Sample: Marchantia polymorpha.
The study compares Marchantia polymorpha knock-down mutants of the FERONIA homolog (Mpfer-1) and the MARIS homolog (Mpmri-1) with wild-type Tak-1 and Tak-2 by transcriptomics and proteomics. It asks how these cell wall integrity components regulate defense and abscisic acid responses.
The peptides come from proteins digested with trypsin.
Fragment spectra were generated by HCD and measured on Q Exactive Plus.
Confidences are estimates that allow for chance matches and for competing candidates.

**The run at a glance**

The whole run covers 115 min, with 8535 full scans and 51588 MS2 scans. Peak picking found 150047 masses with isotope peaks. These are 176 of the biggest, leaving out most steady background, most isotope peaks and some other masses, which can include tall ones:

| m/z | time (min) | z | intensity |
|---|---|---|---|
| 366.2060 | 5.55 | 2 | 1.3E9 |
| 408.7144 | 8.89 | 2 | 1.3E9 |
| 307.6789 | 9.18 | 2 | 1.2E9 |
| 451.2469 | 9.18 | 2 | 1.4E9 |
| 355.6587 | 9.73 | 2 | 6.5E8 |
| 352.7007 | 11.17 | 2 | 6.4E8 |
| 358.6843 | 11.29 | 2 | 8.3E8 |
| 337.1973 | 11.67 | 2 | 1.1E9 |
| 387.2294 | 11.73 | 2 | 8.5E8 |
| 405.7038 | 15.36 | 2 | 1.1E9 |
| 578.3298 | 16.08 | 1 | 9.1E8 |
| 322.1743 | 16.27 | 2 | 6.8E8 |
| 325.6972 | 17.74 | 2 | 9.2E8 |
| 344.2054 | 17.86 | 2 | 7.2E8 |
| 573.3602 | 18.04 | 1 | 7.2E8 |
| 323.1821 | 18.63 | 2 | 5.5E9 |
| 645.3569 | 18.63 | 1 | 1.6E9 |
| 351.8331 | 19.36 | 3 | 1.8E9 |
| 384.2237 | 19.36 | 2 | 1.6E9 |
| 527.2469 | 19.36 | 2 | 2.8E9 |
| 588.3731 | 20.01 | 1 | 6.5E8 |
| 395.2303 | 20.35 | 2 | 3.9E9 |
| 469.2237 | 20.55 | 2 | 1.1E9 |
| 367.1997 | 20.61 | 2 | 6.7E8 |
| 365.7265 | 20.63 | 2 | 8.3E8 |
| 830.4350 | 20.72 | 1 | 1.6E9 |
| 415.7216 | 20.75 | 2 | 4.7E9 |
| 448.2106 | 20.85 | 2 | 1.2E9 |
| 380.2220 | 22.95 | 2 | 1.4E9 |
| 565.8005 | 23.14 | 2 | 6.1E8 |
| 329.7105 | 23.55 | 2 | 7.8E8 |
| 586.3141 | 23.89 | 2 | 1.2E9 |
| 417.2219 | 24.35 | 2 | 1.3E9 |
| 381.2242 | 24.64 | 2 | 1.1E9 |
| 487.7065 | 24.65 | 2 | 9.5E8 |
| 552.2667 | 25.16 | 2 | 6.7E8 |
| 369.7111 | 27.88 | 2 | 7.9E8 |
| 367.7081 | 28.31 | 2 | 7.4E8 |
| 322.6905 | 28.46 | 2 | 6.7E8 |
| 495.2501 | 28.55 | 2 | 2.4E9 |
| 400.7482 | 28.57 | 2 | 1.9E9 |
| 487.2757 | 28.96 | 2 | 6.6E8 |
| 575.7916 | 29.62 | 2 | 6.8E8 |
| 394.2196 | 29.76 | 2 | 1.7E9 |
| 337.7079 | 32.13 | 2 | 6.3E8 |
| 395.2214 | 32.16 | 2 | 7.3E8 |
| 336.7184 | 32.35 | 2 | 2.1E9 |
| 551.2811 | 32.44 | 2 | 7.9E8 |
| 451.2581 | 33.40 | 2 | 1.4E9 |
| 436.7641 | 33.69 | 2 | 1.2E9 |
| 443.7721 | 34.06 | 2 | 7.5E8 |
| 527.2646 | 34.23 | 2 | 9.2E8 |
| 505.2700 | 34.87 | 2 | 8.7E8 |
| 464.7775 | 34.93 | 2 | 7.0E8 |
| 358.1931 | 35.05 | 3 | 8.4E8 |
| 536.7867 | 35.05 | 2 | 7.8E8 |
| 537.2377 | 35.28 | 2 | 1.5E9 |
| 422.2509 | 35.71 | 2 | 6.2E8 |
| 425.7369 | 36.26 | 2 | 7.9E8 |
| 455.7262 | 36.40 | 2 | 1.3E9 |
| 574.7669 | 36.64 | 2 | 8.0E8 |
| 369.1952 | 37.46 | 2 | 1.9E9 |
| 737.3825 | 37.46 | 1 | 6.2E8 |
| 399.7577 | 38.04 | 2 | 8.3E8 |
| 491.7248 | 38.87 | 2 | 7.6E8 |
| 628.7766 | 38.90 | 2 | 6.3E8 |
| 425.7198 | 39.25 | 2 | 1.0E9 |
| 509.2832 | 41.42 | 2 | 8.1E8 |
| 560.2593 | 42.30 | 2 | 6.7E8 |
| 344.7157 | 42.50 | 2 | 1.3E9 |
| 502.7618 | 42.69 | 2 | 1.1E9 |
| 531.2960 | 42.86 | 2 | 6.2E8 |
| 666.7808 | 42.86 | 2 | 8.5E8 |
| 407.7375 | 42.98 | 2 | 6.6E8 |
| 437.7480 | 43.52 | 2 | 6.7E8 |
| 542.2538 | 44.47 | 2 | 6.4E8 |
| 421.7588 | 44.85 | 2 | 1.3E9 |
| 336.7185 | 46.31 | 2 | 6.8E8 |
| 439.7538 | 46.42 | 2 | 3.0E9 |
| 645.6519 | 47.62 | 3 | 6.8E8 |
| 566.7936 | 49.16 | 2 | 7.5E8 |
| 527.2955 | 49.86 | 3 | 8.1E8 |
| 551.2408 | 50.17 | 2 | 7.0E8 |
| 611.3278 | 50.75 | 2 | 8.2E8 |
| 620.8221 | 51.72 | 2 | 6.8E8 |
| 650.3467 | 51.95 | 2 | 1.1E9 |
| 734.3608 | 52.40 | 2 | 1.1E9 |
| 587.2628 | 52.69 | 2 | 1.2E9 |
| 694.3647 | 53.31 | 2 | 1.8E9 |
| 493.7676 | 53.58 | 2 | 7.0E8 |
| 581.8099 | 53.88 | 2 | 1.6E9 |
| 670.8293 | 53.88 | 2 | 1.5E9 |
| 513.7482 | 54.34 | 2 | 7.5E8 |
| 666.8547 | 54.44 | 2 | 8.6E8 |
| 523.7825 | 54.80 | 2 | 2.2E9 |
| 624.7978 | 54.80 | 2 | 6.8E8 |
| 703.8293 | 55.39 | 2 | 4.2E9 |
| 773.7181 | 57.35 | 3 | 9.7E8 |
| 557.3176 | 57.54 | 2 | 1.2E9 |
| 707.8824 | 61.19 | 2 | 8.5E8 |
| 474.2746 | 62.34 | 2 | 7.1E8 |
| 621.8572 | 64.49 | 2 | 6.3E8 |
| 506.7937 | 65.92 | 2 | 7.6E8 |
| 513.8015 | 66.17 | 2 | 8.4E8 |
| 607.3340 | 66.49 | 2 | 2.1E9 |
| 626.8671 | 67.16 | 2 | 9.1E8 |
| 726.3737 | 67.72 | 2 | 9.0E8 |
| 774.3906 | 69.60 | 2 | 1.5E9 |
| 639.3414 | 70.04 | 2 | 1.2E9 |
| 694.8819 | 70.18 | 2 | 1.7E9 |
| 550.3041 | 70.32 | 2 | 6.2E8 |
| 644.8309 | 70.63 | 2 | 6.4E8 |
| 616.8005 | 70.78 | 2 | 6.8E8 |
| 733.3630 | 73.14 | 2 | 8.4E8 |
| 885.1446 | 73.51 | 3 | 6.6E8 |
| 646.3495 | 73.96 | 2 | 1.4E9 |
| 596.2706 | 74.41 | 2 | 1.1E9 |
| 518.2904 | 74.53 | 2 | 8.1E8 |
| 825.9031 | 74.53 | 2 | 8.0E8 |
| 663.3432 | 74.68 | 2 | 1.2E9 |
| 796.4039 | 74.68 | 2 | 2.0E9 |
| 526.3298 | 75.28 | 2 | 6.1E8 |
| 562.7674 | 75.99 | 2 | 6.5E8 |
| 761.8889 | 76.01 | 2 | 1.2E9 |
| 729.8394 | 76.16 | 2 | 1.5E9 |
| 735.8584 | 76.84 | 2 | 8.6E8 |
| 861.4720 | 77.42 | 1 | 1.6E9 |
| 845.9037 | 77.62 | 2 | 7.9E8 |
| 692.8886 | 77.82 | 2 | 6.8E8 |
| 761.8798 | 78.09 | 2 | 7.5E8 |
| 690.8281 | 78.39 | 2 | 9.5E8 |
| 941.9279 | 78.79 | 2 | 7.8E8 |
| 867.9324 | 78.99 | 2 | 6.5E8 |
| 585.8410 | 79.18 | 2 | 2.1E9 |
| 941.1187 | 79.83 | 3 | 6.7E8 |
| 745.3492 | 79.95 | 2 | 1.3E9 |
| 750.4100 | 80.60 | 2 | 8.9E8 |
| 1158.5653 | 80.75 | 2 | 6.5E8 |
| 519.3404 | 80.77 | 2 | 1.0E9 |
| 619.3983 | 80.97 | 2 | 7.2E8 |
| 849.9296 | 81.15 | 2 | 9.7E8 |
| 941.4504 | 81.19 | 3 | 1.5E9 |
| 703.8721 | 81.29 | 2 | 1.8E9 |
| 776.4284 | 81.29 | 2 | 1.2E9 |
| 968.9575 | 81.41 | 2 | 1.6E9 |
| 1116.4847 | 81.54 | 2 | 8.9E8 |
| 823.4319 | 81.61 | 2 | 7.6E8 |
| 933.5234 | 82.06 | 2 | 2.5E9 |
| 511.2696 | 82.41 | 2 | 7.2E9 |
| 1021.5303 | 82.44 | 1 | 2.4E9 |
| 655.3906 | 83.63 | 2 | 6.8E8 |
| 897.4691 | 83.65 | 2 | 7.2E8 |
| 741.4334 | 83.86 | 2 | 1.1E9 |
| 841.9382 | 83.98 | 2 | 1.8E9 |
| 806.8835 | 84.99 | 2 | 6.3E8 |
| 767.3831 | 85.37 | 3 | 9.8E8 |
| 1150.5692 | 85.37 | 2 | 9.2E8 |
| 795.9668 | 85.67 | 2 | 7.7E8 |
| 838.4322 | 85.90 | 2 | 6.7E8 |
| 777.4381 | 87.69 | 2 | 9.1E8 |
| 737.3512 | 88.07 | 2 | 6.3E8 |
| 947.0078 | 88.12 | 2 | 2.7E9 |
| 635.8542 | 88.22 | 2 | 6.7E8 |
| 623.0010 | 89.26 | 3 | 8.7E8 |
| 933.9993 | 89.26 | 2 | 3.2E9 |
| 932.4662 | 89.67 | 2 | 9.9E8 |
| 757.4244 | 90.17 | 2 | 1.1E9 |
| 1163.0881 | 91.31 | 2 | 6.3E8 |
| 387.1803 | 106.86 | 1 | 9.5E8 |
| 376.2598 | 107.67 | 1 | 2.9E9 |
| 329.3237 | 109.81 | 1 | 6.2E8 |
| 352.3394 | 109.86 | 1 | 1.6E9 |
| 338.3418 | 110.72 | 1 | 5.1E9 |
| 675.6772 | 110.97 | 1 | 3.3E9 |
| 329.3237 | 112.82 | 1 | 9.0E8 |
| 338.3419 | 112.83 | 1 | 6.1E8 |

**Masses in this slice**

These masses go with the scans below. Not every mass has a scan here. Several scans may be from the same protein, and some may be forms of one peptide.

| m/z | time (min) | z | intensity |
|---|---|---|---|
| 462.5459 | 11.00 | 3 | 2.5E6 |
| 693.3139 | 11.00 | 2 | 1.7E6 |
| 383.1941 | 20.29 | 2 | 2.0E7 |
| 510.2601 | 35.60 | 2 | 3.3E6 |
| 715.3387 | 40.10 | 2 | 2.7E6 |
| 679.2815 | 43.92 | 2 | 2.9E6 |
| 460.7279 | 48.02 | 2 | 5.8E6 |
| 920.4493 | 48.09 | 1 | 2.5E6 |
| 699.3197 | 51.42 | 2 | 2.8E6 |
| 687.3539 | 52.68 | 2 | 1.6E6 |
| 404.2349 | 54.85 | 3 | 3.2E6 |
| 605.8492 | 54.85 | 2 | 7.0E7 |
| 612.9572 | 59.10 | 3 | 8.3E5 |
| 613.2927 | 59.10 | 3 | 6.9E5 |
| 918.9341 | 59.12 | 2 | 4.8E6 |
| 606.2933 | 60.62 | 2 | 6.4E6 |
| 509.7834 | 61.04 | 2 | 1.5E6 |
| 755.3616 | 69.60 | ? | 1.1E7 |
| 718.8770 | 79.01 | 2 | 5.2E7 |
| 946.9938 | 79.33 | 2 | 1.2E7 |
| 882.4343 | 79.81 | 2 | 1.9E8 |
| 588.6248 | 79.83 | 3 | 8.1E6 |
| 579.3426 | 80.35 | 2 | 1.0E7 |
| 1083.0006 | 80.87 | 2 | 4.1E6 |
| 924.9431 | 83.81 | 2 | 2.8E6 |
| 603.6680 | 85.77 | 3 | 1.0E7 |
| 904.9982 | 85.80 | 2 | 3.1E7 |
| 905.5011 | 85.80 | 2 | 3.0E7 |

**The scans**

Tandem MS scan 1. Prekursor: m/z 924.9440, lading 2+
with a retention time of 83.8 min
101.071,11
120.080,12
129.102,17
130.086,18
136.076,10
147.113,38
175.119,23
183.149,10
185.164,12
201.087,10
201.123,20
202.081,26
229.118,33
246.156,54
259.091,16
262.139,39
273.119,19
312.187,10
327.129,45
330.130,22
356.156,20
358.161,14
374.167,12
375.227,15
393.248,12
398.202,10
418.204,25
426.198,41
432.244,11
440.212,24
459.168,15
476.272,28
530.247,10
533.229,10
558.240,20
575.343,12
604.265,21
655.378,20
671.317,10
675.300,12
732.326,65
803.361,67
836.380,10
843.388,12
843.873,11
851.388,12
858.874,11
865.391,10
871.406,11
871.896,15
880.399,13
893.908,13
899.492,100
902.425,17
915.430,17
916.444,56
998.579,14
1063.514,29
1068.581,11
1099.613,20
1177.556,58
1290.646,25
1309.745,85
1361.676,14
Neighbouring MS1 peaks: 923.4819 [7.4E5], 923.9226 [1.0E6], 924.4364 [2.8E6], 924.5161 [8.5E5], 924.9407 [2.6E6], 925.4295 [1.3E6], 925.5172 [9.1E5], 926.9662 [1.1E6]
Leading candidate: VEEEAINFLAGAADGDAR at M+1
Match probability: 99%
Protein: AAA+ ATPase domain-containing protein (AXG93_2446s1020, A0A176W6K1)
Fragment assignments:
ion	m/z
imm(F)	120.080
y1	175.119
a2	201.123
b2	229.118
y2	246.156
internal-EEA	330.130
b3	358.161
y4	418.204
internal-EEEA	459.168
a5	530.247
y5	533.229
b5	558.240
y6	604.265
b6	671.317
y7	675.300
y8	732.326
y9	803.361
precursor-H2O++	915.430
y10	916.444
y11	1063.514
y12	1177.556
y13	1290.646
y14	1361.676

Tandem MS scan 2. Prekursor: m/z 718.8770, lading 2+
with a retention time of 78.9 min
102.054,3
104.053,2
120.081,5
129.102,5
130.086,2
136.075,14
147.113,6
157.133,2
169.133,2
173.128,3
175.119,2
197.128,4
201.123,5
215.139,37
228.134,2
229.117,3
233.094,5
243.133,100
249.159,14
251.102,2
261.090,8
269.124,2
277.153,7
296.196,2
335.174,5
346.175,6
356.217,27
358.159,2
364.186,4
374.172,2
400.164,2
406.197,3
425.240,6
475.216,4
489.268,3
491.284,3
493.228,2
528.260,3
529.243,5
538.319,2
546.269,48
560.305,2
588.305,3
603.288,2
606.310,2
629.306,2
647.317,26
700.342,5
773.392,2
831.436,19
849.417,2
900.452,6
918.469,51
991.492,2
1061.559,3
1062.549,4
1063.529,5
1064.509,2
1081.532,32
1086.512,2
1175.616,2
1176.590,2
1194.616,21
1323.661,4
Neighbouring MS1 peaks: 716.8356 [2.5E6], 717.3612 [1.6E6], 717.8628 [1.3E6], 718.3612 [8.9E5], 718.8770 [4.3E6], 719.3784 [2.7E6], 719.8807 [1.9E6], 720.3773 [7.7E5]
Leading candidate: IELYSLATPNGMK
Match probability: 99%
Protein: Glutathione S-transferase (AXG93_3846s1010, A0A176VKM0)
Fragment assignments:
ion	m/z
imm(E)	102.054
imm(M)	104.053
y1-H2O	129.102
y1-NH3	130.086
imm(Y)	136.075
y1	147.113
internal-SL-CO	173.128
internal-SL	201.123
a2	215.139
b2	243.133
internal-LY-CO	249.159
internal-YS	251.102
internal-PNG	269.124
internal-LY	277.153
y3	335.174
internal-LYS-H2O	346.175
b3	356.217
internal-LYS	364.186
internal-PNGM	400.164
internal-ELY	406.197
internal-ELYS	493.228
y5-NH3	529.243
y5	546.269
b5-H2O	588.305
b5	606.310
y6-H2O	629.306
y6	647.317
y7-H2O	700.342
y8	831.436
y9-H2O	900.452
y9	918.469
y10-H2O	1063.529
y10-NH3	1064.509
y10	1081.532
y11	1194.616
y12	1323.661

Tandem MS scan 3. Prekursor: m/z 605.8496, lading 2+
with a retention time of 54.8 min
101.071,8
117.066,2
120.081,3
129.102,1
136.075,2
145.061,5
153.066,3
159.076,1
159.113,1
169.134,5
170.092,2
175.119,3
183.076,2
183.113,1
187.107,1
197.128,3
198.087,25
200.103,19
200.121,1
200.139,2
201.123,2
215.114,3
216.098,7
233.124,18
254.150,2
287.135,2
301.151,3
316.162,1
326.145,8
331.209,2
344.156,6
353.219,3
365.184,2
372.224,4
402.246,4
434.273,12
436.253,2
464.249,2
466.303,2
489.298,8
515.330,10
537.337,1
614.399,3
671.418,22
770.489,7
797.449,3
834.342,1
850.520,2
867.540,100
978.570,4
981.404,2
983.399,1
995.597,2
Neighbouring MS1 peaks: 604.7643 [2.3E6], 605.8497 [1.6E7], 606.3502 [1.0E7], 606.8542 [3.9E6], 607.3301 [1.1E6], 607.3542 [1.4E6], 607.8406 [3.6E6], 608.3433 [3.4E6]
Leading candidate: GSAQPVGVIAGVR
Match probability: 99%
Protein: Protein transport protein SEC23 (Mp_7g12190, A0AAF6BYP1)
Fragment assignments:
ion	m/z
imm(Q)	101.071
a2	117.066
b2	145.061
internal-SA	159.076
internal-PV-CO	169.134
y1	175.119
internal-PV	197.128
b3-H2O	198.087
internal-AQ	200.103
b3	216.098
internal-PVG	254.150
internal-SAQ	287.135
a4	316.162
b4-H2O	326.145
y3	331.209
b4	344.156
internal-PVGV	353.219
y4	402.246
y9++	434.273
internal-PVGVI	466.303
y5	515.330
internal-PVGVIA	537.337
y6	614.399
y7	671.418
y8	770.489
y9-NH3	850.520
y9	867.540
y10-NH3	978.570
y10	995.597

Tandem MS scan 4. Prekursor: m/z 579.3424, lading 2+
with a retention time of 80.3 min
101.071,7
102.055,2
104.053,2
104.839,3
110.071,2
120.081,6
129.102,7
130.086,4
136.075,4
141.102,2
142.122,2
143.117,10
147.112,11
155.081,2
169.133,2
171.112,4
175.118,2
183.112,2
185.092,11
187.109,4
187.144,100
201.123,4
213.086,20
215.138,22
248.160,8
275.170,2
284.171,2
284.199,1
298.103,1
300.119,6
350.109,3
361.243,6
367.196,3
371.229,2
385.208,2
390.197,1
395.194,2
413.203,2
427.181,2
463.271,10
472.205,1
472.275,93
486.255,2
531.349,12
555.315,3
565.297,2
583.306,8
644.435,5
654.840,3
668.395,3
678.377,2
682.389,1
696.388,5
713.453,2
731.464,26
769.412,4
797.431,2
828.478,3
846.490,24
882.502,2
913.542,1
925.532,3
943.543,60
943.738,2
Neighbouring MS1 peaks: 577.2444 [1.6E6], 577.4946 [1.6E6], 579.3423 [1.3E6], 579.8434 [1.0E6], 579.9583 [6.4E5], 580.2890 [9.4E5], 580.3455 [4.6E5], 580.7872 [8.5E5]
Leading candidate: TLPDSLGLLTK
Match probability: 99%
Protein: Uncharacterized protein (AXG93_1335s1320, A0A176W693)
Fragment assignments:
ion	m/z
y1-H2O	129.102
y1-NH3	130.086
internal-LG-CO	143.117
y1	147.112
internal-LG	171.112
internal-SL-H2O	183.112
internal-PD-CO	185.092
a2	187.144
internal-SL	201.123
internal-PD	213.086
b2	215.138
y2	248.160
a3	284.199
internal-PDS	300.119
y3	361.243
internal-SLGL	371.229
internal-LPDS	413.203
y9-H2O++	463.271
y9++	472.275
y5	531.349
internal-PDSLGL	583.306
y6	644.435
y7-H2O	713.453
y7	731.464
b8	797.431
y8-H2O	828.478
y8	846.490
y9-H2O	925.532
y9	943.543

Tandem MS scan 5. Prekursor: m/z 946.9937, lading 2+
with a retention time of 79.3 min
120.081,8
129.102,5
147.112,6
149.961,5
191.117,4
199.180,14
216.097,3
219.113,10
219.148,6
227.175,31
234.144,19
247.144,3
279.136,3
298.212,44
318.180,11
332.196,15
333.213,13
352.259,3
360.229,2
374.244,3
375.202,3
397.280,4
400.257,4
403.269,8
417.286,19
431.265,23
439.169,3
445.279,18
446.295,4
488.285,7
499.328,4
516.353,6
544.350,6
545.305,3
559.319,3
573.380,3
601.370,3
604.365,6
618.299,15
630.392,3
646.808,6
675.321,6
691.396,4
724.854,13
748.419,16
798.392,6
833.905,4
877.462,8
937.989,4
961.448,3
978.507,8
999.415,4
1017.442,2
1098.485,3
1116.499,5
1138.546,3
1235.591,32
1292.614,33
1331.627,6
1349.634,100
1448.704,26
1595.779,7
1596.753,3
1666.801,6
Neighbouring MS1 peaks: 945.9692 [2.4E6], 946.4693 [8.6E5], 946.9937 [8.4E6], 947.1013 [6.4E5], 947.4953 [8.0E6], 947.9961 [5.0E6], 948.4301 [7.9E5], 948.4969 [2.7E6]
Leading candidate: ILAFVGGPC[+57.0215]TEGSGTIVSK
Match probability: 99%
Protein: Protein transport protein SEC23 (Mp_7g12190, A0AAF6BYP1)
Fragment assignments:
ion	m/z
imm(F)	120.081
y1-H2O	129.102
y1	147.112
internal-AF-CO	191.117
a2	199.180
internal-AF	219.113
internal-FV-CO	219.148
b2	227.175
y2	234.144
internal-FV	247.144
b3	298.212
internal-AFV	318.180
internal-LAF	332.196
y3	333.213
internal-AFVG	375.202
a4	417.286
internal-LAFV	431.265
b4	445.279
y4	446.295
a5	516.353
b5	544.350
b6	601.370
y6	604.365
y12++	618.299
y13++	646.808
y14++	675.321
y7	691.396
y15++	724.854
y8	748.419
y16++	798.392
y17++	833.905
y9	877.462
precursor-H2O++	937.989
y10	978.507
y11	1138.546
y12	1235.591
y13	1292.614
y14-H2O	1331.627
y14	1349.634
y15	1448.704
y16	1595.779
y17	1666.801

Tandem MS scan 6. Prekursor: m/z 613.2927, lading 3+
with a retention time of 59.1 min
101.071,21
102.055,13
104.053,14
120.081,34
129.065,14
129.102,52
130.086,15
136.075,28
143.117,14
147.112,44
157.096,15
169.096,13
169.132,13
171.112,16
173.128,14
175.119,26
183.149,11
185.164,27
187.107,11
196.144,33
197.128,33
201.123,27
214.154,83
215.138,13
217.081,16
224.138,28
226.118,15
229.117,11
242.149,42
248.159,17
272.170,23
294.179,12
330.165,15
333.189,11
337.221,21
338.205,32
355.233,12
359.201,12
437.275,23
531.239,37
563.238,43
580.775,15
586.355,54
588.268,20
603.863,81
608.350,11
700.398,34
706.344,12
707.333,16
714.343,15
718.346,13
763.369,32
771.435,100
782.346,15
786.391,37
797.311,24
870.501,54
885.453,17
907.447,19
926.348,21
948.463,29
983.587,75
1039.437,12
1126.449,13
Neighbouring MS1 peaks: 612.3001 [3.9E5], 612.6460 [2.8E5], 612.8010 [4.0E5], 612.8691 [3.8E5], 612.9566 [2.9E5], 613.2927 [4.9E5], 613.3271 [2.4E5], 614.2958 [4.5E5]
Leading candidate: GVSC[+57.0215]ADTVVGQGNTSAWK at M+1
Match probability: 85%
Other possibilities: something unlisted (confidence 15%)
Protein: Protein transport protein SEC23 (Mp_7g12190, A0AAF6BYP1)
Fragment assignments:
ion	m/z
imm(Q)	101.071
a2	129.102
y1-NH3	130.086
y1	147.112
b2	157.096
b3-H2O	226.118
y2	333.189
y6	706.344
y7	763.369
y9	948.463

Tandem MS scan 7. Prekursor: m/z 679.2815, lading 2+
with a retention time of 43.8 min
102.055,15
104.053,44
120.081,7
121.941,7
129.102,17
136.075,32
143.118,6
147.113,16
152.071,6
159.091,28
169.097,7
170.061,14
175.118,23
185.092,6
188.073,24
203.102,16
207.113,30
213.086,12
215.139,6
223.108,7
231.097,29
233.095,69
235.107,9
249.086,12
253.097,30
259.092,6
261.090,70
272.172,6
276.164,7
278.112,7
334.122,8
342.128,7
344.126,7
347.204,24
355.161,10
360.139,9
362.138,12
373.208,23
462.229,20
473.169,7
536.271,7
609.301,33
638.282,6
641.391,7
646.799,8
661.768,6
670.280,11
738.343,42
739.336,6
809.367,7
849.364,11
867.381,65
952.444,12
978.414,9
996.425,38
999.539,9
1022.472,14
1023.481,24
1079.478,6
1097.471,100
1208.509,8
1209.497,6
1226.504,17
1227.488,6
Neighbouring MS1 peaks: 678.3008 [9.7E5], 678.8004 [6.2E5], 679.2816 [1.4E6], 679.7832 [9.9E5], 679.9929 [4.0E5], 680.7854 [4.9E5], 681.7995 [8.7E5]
Leading candidate: METEEEFDATR
Match probability: 99%
Protein: Protein transport protein SEC23 (Mp_7g12190, A0AAF6BYP1)
Fragment assignments:
ion	m/z
imm(E)	102.055
imm(M)	104.053
imm(F)	120.081
y1	175.118
internal-ET-CO	203.102
internal-ET-H2O	213.086
internal-ET	231.097
a2	233.095
internal-EE	259.092
b2	261.090
y2	276.164
internal-ETE-H2O	342.128
b3-H2O	344.126
y3	347.204
internal-ETE	360.139
b3	362.138
y4	462.229
b4-H2O	473.169
y5	609.301
precursor-H2O++	670.280
y6	738.343
y7-H2O	849.364
y7	867.381
y8-H2O	978.414
y8	996.425
y9	1097.471
y10-H2O	1208.509
y10-NH3	1209.497
y10	1226.504

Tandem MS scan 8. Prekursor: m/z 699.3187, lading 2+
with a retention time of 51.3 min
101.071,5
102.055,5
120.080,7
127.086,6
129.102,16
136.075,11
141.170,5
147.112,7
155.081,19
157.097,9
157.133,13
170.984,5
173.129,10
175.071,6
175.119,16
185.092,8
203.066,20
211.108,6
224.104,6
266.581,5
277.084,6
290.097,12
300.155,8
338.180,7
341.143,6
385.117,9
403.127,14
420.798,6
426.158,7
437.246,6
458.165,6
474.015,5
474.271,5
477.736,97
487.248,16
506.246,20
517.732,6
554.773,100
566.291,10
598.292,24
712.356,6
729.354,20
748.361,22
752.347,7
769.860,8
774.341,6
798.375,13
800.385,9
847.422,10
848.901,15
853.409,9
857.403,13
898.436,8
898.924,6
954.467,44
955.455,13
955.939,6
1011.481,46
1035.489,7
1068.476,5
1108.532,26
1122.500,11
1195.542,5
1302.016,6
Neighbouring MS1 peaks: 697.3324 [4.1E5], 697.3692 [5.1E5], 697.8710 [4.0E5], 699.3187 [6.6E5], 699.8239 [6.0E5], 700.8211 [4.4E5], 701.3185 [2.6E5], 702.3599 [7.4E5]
Leading candidate: SDSPGPGAYEVYR
Match probability: 99%
Protein: Uncharacterized protein (AXG93_684s1270, A0A176W700)
Fragment assignments:
ion	m/z
imm(E)	102.055
internal-PG-CO	127.086
imm(Y)	136.075
internal-PG	155.081
internal-SP-CO	157.097
a2	175.071
y1	175.119
internal-SP	185.092
b2	203.066
b3	290.097
y2	338.180
b5-H2O	426.158
y3	437.246
y8++	477.736
y9++	506.246
y10++	554.773
y4	566.291
y11++	598.292
y5	729.354
y6	800.385
y7	857.403
y8	954.467
y9	1011.481
y10	1108.532

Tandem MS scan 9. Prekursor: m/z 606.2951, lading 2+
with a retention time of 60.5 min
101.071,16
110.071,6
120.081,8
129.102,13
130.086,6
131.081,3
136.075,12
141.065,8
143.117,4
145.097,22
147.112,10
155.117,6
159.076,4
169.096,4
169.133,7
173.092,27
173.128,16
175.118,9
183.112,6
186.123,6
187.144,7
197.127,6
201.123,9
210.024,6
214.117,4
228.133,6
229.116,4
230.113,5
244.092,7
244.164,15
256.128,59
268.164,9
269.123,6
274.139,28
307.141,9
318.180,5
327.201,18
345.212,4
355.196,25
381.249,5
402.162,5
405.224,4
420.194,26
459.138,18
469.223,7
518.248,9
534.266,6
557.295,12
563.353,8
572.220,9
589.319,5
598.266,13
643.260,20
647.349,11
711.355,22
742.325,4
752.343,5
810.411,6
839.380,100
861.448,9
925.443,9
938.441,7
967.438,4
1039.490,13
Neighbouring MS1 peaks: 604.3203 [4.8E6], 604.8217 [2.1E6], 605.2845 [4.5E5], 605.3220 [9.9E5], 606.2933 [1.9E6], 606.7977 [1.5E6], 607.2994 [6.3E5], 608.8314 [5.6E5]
Leading candidate: GTQDVLEFM[+15.9949]R
Match probability: 90%
Protein: Uncharacterized protein (AXG93_1335s1320, A0A176W693)
Fragment assignments:
ion	m/z
imm(Q)	101.071
imm(F)	120.081
a2	131.081
b2-H2O	141.065
b2	159.076
y1	175.118
b3-H2O	269.123
b4	402.162
y3-CH4SO	405.224
y3	469.223
y8-H2O++	518.248
y4-CH4SO	534.266
y4	598.266
y5-CH4SO	647.349
y5	711.355
y6	810.411
y7-CH4SO	861.448
y7	925.443

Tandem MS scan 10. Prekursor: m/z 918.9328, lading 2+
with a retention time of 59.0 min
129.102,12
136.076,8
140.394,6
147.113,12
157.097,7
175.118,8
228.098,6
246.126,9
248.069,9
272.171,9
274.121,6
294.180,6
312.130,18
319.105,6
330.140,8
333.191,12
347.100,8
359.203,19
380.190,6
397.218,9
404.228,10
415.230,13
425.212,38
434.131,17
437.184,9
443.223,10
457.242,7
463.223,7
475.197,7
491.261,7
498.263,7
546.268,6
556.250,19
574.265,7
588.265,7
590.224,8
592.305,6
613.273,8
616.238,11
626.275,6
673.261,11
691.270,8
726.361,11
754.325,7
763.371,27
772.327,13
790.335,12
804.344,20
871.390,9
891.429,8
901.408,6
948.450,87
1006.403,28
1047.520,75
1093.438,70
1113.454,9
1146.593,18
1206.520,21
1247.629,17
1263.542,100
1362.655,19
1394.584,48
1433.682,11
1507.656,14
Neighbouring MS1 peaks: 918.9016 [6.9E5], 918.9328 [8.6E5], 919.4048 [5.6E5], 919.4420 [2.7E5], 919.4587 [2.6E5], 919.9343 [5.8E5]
Leading candidate: GVSC[+57.0215]ADTVVGQGNTSAWK
Match probability: 99%
Protein: Protein transport protein SEC23 (Mp_7g12190, A0AAF6BYP1)
Fragment assignments:
ion	m/z
a2	129.102
y1	147.113
b2	157.097
internal-SC[+57.0215]A	319.105
y2	333.191
internal-C[+57.0215]AD	347.100
y3	404.228
internal-SC[+57.0215]AD	434.131
b5	475.197
y4	491.261
b6	590.224
y5	592.305
b7-H2O	673.261
b7	691.270
y7	763.371
b8-H2O	772.327
b8	790.335
b9-H2O	871.390
y8	891.429
y9	948.450
y10	1047.520
y11	1146.593
y12	1247.629
y13	1362.655

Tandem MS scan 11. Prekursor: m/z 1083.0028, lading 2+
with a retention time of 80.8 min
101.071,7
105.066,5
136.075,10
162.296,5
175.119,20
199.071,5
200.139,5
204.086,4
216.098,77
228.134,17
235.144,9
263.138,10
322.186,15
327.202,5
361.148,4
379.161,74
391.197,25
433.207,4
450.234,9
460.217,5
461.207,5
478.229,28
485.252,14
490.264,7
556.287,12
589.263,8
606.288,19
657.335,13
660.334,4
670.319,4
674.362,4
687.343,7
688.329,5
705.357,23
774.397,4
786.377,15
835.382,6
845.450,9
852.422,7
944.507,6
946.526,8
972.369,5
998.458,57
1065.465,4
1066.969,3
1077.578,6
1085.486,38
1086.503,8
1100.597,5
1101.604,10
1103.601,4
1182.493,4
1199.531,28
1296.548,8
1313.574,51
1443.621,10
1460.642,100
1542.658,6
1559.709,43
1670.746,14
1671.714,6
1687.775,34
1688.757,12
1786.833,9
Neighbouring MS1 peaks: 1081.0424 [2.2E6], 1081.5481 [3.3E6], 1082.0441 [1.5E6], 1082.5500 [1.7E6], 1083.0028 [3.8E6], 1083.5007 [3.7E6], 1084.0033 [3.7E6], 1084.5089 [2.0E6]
Leading candidate: SQYVQVFNNSPDETAYFR
Match probability: 99%
Protein: Protein transport protein SEC23 (Mp_7g12190, A0AAF6BYP1)
Fragment assignments:
ion	m/z
imm(Q)	101.071
imm(Y)	136.075
y1	175.119
b2-NH3	199.071
internal-VQ-CO	200.139
b2	216.098
internal-VQ	228.134
internal-YV-CO	235.144
internal-YV	263.138
y2	322.186
internal-VQV	327.202
b3-H2O	361.148
b3	379.161
internal-QYV	391.197
a4	450.234
b4-H2O	460.217
b4-NH3	461.207
b4	478.229
y3	485.252
internal-YVQV	490.264
y4	556.287
b5-NH3	589.263
b5	606.288
y5	657.335
b6-H2O	687.343
b6-NH3	688.329
b6	705.357
y6	786.377
b7	852.422
y8	998.458
y9	1085.486
y10	1199.531
y11-NH3	1296.548
y11	1313.574
y12-NH3	1443.621
y12	1460.642
y13	1559.709
y14-NH3	1670.746
y14	1687.775
y15	1786.833

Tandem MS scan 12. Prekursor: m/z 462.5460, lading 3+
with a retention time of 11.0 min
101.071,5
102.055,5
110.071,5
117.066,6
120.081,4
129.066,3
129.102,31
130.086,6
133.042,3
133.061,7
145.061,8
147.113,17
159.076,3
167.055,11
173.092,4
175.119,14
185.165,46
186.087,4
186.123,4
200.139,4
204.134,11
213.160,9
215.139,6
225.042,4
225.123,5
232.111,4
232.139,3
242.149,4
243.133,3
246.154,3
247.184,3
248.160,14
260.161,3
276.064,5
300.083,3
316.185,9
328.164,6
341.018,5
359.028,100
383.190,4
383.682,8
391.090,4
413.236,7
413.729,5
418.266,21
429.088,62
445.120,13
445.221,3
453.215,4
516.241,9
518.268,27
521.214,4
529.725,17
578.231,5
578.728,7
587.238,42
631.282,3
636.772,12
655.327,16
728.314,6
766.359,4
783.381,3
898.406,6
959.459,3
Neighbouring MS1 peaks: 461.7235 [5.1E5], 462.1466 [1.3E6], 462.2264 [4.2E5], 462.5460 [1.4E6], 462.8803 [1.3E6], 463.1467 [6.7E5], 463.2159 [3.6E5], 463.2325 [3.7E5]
Leading candidate: LVDC[+57.0215]DQHGSQAR
Match probability: 99%
Protein: Protein transport protein SEC23 (Mp_7g12190, A0AAF6BYP1)
Fragment assignments:
ion	m/z
imm(Q)	101.071
imm(H)	110.071
imm(C(cam))	133.042
y1	175.119
a2	185.165
b2	213.160
y2	246.154
y6++	328.164
y7-H2O++	383.190
y7-NH3++	383.682
internal-DC[+57.0215]D	391.090
y5	518.268
y9-NH3++	521.214
y9++	529.725
y10-H2O++	578.231
y10-NH3++	578.728
y10++	587.238
y11++	636.772
y6	655.327
y7-NH3	766.359
y7	783.381
y8	898.406

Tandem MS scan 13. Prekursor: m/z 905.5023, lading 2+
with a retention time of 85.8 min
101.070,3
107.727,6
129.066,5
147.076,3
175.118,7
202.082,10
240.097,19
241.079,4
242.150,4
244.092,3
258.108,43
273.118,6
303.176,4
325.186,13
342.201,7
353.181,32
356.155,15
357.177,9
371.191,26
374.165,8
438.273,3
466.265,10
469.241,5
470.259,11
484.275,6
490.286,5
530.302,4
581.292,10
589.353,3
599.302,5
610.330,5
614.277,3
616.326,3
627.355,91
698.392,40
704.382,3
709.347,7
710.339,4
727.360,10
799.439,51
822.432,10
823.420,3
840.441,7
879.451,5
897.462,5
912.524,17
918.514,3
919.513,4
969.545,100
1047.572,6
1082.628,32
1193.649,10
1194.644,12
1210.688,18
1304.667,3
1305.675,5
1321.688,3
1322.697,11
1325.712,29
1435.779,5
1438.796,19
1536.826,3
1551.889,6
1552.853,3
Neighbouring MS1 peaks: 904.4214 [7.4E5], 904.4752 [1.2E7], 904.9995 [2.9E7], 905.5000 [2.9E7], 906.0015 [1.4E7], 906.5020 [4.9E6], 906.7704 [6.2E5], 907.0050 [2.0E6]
Leading candidate: EQILDQLGLTAPGGLQR at M+1
Match probability: 99%
Protein: Protein transport protein SEC23 (Mp_7g12190, A0AAF6BYP1)
Fragment assignments:
ion	m/z
imm(Q)	101.070
y1	175.118
b2-H2O	240.097
b2-NH3	241.079
internal-QI	242.150
internal-DQ	244.092
b2	258.108
y2	303.176
internal-PGGL	325.186
internal-ILD	342.201
b3-H2O	353.181
internal-LDQ	357.177
b3	371.191
b4-H2O	466.265
internal-QILD	470.259
b4	484.275
y5	530.302
b5-H2O	581.292
b5	599.302
y6-NH3	610.330
y6	627.355
y7	698.392
b6-H2O	709.347
b6-NH3	710.339
b6	727.360
y8	799.439
b7-H2O	822.432
b7-NH3	823.420
b7	840.441
b8-H2O	879.451
b8	897.462
y9	912.524
y10	969.545
y11	1082.628
y12-NH3	1193.649
y12-NH3 isotope	1194.644
y12	1210.688
y13	1325.712
y14	1438.796
y15	1551.889

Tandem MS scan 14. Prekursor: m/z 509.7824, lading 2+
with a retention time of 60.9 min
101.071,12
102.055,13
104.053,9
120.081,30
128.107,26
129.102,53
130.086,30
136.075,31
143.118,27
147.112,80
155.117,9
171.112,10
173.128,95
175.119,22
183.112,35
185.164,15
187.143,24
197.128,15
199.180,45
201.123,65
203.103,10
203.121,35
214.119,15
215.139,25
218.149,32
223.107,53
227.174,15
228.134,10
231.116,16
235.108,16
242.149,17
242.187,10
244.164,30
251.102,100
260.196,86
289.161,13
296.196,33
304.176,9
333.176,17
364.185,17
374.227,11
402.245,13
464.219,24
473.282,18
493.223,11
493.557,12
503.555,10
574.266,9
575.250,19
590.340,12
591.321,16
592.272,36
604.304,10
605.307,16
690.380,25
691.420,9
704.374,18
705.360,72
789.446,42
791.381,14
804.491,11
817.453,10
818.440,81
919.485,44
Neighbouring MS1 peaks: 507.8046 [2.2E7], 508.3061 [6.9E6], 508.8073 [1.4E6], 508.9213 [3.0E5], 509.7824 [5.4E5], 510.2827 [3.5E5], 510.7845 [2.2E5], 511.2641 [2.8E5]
Leading candidate: VTLLQMDAK
Match probability: 99%
Protein: Uncharacterized protein (AXG93_1913s1950, A0A176WKC9)
Fragment assignments:
ion	m/z
imm(Q)	101.071
imm(M)	104.053
y1-H2O	129.102
y1-NH3	130.086
y1	147.112
a2	173.128
b2-H2O	183.112
b2	201.123
y2	218.149
b3-H2O	296.196
y3	333.176
y4	464.219
y5-H2O	574.266
y5-NH3	575.250
y5	592.272
y6	705.360
y7	818.440
y8	919.485

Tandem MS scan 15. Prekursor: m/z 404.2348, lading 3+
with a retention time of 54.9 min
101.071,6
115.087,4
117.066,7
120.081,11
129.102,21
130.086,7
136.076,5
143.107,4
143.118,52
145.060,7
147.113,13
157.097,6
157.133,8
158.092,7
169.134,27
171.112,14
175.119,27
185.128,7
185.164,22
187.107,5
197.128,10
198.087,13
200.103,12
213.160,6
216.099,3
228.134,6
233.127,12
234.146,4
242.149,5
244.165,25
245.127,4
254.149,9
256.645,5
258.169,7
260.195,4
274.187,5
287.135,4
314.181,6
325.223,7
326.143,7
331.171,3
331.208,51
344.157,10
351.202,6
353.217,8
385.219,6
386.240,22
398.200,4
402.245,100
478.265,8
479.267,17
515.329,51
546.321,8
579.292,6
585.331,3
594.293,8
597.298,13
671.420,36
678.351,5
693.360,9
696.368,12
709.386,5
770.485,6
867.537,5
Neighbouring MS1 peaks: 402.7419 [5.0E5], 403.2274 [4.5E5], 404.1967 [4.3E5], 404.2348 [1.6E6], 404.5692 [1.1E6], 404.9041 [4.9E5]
Same neutral mass as scan 3, in a different charge state and at about the same time. Shared peaks include scan 3's b4, y1, y3, y4, y5, y7, y8 and y9.
Leading candidate: GSAQPVGVIAGVR
Match probability: 99%
Protein: Protein transport protein SEC23 (Mp_7g12190, A0AAF6BYP1)
Fragment assignments:
ion	m/z
imm(Q)	101.071
a2	117.066
internal-VG-CO	129.102
b2	145.060
internal-VG	157.097
internal-IA-CO	157.133
y1-NH3	158.092
internal-PV-CO	169.134
y1	175.119
internal-IA	185.128
internal-VI-CO	185.164
internal-PV	197.128
b3-H2O	198.087
internal-AQ	200.103
internal-VI	213.160
b3	216.099
internal-AGV	228.134
internal-IAG	242.149
internal-PVG	254.149
y5++	258.169
y2	274.187
internal-SAQ	287.135
y3-NH3	314.181
b4-H2O	326.143
y3	331.208
b4	344.157
internal-PVGV	353.217
y4-NH3	385.219
y4	402.245
y5	515.329
b7-H2O	579.292
b7	597.298
y7	671.420
b8-H2O	678.351
b8	696.368
y8	770.485
y9	867.537

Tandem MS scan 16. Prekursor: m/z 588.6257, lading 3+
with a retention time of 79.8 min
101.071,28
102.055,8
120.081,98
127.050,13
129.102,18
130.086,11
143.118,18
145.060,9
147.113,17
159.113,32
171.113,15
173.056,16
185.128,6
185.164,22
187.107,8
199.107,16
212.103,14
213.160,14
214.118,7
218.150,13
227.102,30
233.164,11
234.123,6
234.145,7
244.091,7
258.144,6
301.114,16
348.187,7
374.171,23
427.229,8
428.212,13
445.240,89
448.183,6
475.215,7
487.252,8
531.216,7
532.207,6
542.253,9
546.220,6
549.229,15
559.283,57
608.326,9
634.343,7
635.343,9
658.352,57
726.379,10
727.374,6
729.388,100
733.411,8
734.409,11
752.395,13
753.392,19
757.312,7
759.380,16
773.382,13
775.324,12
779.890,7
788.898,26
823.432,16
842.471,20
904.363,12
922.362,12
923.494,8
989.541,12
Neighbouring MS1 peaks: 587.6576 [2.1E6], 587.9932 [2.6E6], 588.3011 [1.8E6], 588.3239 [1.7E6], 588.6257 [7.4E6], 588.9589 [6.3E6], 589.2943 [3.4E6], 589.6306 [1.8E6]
Leading candidate: GDQFTPEFIAVNPNSK
Match probability: 99%
Protein: Glutathione S-transferase (AXG93_3846s1010, A0A176VKM0)
Fragment assignments:
ion	m/z
imm(Q)	101.071
imm(E)	102.055
imm(F)	120.081
y1-H2O	129.102
y1-NH3	130.086
internal-AV-CO	143.118
a2	145.060
y1	147.113
internal-AV	171.113
b2	173.056
internal-IA	185.128
internal-TP	199.107
internal-NP	212.103
y4-H2O++	214.118
internal-PE	227.102
y2	234.145
internal-DQ	244.091
b3	301.114
y3	348.187
internal-PEF	374.171
y4-H2O	427.229
y4-NH3	428.212
y4	445.240
b4	448.183
internal-FTPE	475.215
internal-PEFI	487.252
b5-H2O	531.216
b5-NH3	532.207
y5-NH3	542.253
b5	549.229
y5	559.283
y11++	608.326
y6	658.352
y7	729.388
b7-H2O	757.312
b7	775.324
y8	842.471
y9	989.541

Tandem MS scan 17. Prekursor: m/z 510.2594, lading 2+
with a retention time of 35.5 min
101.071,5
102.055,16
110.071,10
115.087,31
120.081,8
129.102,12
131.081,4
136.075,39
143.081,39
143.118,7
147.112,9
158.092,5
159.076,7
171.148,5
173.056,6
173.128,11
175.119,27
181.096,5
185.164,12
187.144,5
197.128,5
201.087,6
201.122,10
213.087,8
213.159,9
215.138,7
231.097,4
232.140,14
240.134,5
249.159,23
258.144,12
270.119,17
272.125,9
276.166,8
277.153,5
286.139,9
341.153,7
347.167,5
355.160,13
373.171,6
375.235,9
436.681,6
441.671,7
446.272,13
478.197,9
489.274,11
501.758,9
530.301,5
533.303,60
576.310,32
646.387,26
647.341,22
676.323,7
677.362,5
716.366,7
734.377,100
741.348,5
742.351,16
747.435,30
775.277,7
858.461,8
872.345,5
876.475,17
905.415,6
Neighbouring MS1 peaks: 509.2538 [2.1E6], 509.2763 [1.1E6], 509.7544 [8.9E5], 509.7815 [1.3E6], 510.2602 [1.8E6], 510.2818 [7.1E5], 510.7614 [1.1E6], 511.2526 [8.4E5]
Leading candidate: DGISASSINR
Match probability: 99%
Protein: Protein transport protein SEC23 (Mp_7g12190, A0AAF6BYP1)
Fragment assignments:
ion	m/z
y1-NH3	158.092
b2	173.056
y1	175.119
a3	258.144
b3	286.139
b4-H2O	355.160
b4	373.171
y4	489.274
y5	576.310
y6	647.341
y7-H2O	716.366
y7	734.377

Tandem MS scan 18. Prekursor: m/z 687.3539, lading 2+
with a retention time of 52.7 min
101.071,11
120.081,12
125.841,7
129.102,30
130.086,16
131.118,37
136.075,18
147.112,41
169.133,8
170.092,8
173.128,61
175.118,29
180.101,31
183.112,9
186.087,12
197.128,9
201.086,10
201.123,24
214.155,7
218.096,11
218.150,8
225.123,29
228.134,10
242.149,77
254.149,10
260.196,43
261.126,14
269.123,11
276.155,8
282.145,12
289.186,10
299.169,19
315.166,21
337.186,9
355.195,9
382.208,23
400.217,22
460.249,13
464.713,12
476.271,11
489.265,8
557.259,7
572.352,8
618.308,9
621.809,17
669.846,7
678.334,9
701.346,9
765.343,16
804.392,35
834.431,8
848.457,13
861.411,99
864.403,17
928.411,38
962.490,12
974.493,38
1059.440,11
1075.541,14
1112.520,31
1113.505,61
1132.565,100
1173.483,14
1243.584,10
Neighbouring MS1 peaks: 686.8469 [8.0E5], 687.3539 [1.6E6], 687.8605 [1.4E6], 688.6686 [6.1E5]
Leading candidate: IQGTIGPC[+57.0215]ASLEK
Match probability: 90%
Protein: Protein transport protein SEC23 (Mp_7g12190, A0AAF6BYP1)
Fragment assignments:
ion	m/z
imm(Q)	101.071
y1-H2O	129.102
y1-NH3	130.086
y1	147.112
internal-SL-CO	173.128
internal-SL-H2O	183.112
internal-QG	186.087
internal-SL	201.123
a2	214.155
b2-NH3	225.123
b2	242.149
y2	276.155
b3-NH3	282.145
b3	299.169
b4-H2O	382.208
b4	400.217
y4	476.271
y12-H2O++	621.809
y7	804.392
y8	861.411
y9	974.493
y10	1075.541
y11	1132.565
y12-NH3	1243.584

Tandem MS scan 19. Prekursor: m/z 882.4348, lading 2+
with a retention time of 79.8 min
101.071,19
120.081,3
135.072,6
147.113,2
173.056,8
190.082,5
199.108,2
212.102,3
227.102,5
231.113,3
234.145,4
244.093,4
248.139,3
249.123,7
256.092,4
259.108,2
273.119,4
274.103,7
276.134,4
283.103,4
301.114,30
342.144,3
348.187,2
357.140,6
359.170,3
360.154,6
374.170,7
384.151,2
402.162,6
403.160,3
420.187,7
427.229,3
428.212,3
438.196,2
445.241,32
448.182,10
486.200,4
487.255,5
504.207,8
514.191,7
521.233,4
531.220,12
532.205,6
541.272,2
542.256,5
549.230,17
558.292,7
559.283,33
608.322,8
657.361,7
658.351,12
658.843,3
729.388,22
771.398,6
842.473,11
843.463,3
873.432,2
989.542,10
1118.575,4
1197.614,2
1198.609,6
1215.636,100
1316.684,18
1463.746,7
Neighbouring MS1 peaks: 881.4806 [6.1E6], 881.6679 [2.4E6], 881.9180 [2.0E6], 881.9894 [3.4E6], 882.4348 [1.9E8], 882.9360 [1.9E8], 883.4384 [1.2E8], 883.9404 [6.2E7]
Same neutral mass as scan 16, at another charge and at about the same time. Recurring here: scan 16's y3, y4, y5, y6, y7, y8, y9 and y11++.
Leading candidate: GDQFTPEFIAVNPNSK
Match probability: 99%
Protein: Glutathione S-transferase (AXG93_3846s1010, A0A176VKM0)
Fragment assignments:
ion	m/z
imm(Q)	101.071
imm(F)	120.081
y1	147.113
b2	173.056
internal-TP	199.108
internal-NP	212.102
internal-PE	227.102
internal-FT-H2O	231.113
y2	234.145
internal-DQ	244.093
internal-QF-CO	248.139
internal-FT	249.123
a3	273.119
internal-QF	276.134
b3-H2O	283.103
b3	301.114
y3	348.187
internal-PEF	374.170
a4	420.187
y4-H2O	427.229
y4-NH3	428.212
y4	445.241
b4	448.182
internal-PEFI	487.255
a5	521.233
b5-H2O	531.220
b5-NH3	532.205
y5-H2O	541.272
y5-NH3	542.256
b5	549.230
internal-PEFIA	558.292
y5	559.283
y11++	608.322
internal-PEFIAV	657.361
y6	658.351
y12++	658.843
y7	729.388
y8	842.473
precursor-H2O++	873.432
y9	989.542
y10	1118.575
y11-NH3	1198.609
y11	1215.636
y12	1316.684
y13	1463.746

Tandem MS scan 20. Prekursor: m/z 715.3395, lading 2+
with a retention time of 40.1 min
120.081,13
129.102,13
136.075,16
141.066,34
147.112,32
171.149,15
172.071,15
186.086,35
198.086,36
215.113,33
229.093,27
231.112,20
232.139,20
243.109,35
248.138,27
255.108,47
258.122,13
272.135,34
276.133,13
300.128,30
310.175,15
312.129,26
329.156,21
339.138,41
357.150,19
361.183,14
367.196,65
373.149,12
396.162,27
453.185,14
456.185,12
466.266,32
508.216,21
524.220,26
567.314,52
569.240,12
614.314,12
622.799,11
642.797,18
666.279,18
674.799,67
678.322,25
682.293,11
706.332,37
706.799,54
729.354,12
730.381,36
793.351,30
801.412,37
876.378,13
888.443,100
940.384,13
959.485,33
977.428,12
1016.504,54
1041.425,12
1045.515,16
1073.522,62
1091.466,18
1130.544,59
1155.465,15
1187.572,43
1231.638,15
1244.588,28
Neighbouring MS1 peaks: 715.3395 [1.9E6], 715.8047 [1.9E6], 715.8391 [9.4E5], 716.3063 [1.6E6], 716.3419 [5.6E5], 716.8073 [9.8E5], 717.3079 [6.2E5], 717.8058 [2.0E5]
Leading candidate: GGAGGGGGASAYTVGYK
Match probability: 99%
Protein: Uncharacterized protein (AXG93_684s1270, A0A176W700)
Fragment assignments:
ion	m/z
y1-H2O	129.102
imm(Y)	136.075
y1	147.112
internal-GGG	172.071
b3	186.086
a4	215.113
internal-GGGG	229.093
b4	243.109
a5	272.135
b5	300.128
y2	310.175
a6	329.156
b6-H2O	339.138
b6	357.150
y3	367.196
b7-H2O	396.162
b8-H2O	453.185
y4	466.266
b9-H2O	524.220
y5	567.314
y14++	622.799
y16-NH3++	678.322
b11-H2O	682.293
precursor-H2O++	706.332
y6	730.381
y7	801.412
y8	888.443
y9	959.485
y10	1016.504
y11	1073.522
y12	1130.544
y13	1187.572
y14	1244.588
Likely co-fragmented peptide: QFNTM[+15.9949]DGIM[+15.9949]EGR (2+, m/z 715.81): y2 232.139, b2 276.133, y3 361.183, y4 508.216, y7 793.351, y8 940.384, y9 1041.425

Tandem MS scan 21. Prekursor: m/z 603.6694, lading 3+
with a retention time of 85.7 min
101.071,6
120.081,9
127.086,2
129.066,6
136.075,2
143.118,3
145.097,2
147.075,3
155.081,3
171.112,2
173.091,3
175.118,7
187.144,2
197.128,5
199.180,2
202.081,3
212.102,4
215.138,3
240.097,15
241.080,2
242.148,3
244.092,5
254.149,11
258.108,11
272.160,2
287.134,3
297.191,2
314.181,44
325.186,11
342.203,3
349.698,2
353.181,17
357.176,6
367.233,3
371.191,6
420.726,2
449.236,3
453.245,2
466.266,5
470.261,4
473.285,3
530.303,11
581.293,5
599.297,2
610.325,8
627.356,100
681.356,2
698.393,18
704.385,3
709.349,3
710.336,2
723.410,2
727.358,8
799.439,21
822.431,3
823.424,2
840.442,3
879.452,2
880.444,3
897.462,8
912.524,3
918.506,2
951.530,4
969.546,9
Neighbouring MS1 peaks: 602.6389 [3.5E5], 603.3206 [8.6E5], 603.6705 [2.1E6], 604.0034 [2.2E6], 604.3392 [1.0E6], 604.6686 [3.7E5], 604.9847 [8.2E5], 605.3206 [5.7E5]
Leading candidate: EQILDQLGLTAPGGLQR
Match probability: 99%
Protein: Protein transport protein SEC23 (Mp_7g12190, A0AAF6BYP1)
Fragment assignments:
ion	m/z
imm(Q)	101.071
internal-PG-CO	127.086
internal-LG-CO	143.118
internal-TA-CO	145.097
internal-PG	155.081
internal-LG	171.112
internal-TA	173.091
y1	175.118
internal-LT-CO	187.144
internal-LT-H2O	197.128
internal-PGG	212.102
internal-LT	215.138
b2-H2O	240.097
b2-NH3	241.080
internal-QI	242.148
internal-DQ	244.092
internal-GLT-H2O	254.149
b2	258.108
internal-GLT	272.160
y6++	314.181
internal-PGGL	325.186
internal-ILD	342.203
y7++	349.698
b3-H2O	353.181
internal-LDQ	357.176
b3	371.191
internal-PGGLQ	453.245
b4-H2O	466.266
internal-QILD	470.261
y4	473.285
y5	530.303
b5-H2O	581.293
b5	599.297
y6-NH3	610.325
y6	627.356
y7	698.393
b6-H2O	709.349
b6-NH3	710.336
b6	727.358
y8	799.439
b7-H2O	822.431
b7-NH3	823.424
b7	840.442
b8-H2O	879.452
b8-NH3	880.444
b8	897.462
y9	912.524
y10-H2O	951.530
y10	969.546

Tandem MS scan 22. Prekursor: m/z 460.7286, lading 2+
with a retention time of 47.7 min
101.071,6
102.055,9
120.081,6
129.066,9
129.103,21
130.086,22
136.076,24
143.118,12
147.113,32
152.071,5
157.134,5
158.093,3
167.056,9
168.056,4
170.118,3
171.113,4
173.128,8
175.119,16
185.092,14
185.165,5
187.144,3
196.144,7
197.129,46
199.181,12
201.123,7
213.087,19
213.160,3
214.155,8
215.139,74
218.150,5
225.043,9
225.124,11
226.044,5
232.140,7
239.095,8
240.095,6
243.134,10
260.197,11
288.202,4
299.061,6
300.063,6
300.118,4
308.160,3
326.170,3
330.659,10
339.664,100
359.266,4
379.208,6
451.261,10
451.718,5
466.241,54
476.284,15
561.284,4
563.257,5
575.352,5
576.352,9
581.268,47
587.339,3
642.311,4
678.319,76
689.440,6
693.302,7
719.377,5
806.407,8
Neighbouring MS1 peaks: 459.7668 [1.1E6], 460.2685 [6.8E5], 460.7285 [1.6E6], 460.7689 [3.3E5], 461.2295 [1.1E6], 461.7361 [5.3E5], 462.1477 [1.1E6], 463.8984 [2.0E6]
Leading candidate: ELPDSFGR
Match probability: 99%
Protein: Uncharacterized protein (AXG93_1335s1320, A0A176W693)
Fragment assignments:
ion	m/z
a1	102.055
imm(F)	120.081
y1-NH3	158.093
y1	175.119
internal-PD-CO	185.092
internal-PD	213.087
a2	215.139
b2-H2O	225.124
y2	232.140
b2	243.134
internal-PDS	300.118
internal-LPD	326.170
y6-H2O++	330.659
y6++	339.664
y3	379.208
precursor-H2O++	451.718
y4	466.241
y5-H2O	563.257
y5	581.268
y6	678.319

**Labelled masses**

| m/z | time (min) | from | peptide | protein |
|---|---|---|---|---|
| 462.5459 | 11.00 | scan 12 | LVDC[+57.0215]DQHGSQAR | Protein transport protein SEC23 (A0AAF6BYP1) |
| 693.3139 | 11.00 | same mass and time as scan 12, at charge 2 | LVDC[+57.0215]DQHGSQAR | Protein transport protein SEC23 (A0AAF6BYP1) |
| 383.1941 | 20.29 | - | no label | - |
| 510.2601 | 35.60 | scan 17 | DGISASSINR | Protein transport protein SEC23 (A0AAF6BYP1) |
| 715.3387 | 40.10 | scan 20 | GGAGGGGGASAYTVGYK | Uncharacterized protein (A0A176W700) |
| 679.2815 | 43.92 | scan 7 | METEEEFDATR | Protein transport protein SEC23 (A0AAF6BYP1) |
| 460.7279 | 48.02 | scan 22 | ELPDSFGR | Uncharacterized protein (A0A176W693) |
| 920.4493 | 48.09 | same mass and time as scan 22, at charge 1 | ELPDSFGR | Uncharacterized protein (A0A176W693) |
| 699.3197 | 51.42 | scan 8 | SDSPGPGAYEVYR | Uncharacterized protein (A0A176W700) |
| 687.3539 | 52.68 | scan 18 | IQGTIGPC[+57.0215]ASLEK | Protein transport protein SEC23 (A0AAF6BYP1) |
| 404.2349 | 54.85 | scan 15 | GSAQPVGVIAGVR | Protein transport protein SEC23 (A0AAF6BYP1) |
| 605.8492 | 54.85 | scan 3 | GSAQPVGVIAGVR | Protein transport protein SEC23 (A0AAF6BYP1) |
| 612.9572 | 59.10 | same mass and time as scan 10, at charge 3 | GVSC[+57.0215]ADTVVGQGNTSAWK | Protein transport protein SEC23 (A0AAF6BYP1) |
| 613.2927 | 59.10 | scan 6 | GVSC[+57.0215]ADTVVGQGNTSAWK at M+1 | Protein transport protein SEC23 (A0AAF6BYP1) |
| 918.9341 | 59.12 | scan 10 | GVSC[+57.0215]ADTVVGQGNTSAWK | Protein transport protein SEC23 (A0AAF6BYP1) |
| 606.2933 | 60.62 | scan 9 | GTQDVLEFM[+15.9949]R | Uncharacterized protein (A0A176W693) |
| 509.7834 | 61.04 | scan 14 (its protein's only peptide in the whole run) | VTLLQMDAK | Uncharacterized protein (A0A176WKC9) (rests on one peptide) |
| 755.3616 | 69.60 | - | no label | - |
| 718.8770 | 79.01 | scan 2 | IELYSLATPNGMK | Glutathione S-transferase (A0A176VKM0) |
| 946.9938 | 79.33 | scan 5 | ILAFVGGPC[+57.0215]TEGSGTIVSK | Protein transport protein SEC23 (A0AAF6BYP1) |
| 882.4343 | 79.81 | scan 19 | GDQFTPEFIAVNPNSK | Glutathione S-transferase (A0A176VKM0) |
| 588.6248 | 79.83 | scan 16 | GDQFTPEFIAVNPNSK | Glutathione S-transferase (A0A176VKM0) |
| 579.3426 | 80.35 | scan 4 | TLPDSLGLLTK | Uncharacterized protein (A0A176W693) |
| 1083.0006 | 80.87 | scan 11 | SQYVQVFNNSPDETAYFR | Protein transport protein SEC23 (A0AAF6BYP1) |
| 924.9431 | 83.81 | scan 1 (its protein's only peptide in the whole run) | VEEEAINFLAGAADGDAR at M+1 | AAA+ ATPase domain-containing protein (A0A176W6K1) (rests on one peptide) |
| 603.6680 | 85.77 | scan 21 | EQILDQLGLTAPGGLQR | Protein transport protein SEC23 (A0AAF6BYP1) |
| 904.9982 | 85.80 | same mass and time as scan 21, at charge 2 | EQILDQLGLTAPGGLQR | Protein transport protein SEC23 (A0AAF6BYP1) |
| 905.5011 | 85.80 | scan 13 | EQILDQLGLTAPGGLQR at M+1 | Protein transport protein SEC23 (A0AAF6BYP1) |

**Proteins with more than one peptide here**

- Scans 2, 16 and 19: 2 peptides of Glutathione S-transferase (AXG93_3846s1010, A0A176VKM0). These scans cover residues 55-67 and 89-104 of its 268 residues.
- Scans 3, 5, 6, 7, 10, 11, 12, 13, 15, 17, 18 and 21: 9 peptides of Protein transport protein SEC23 (Mp_7g12190, A0AAF6BYP1). These scans cover residues 192-231, 289-307, 418-430, 432-449, 539-549, 592-609 and 710-721 of its 767 residues.
- Scans 4, 9 and 22: 3 peptides of Uncharacterized protein (AXG93_1335s1320, A0A176W693). These scans cover residues 197-207, 338-345 and 370-379 of its 464 residues.
- Scans 8 and 20: 2 peptides of Uncharacterized protein (AXG93_684s1270, A0A176W700). These scans cover residues 145-161 and 199-211 of its 290 residues.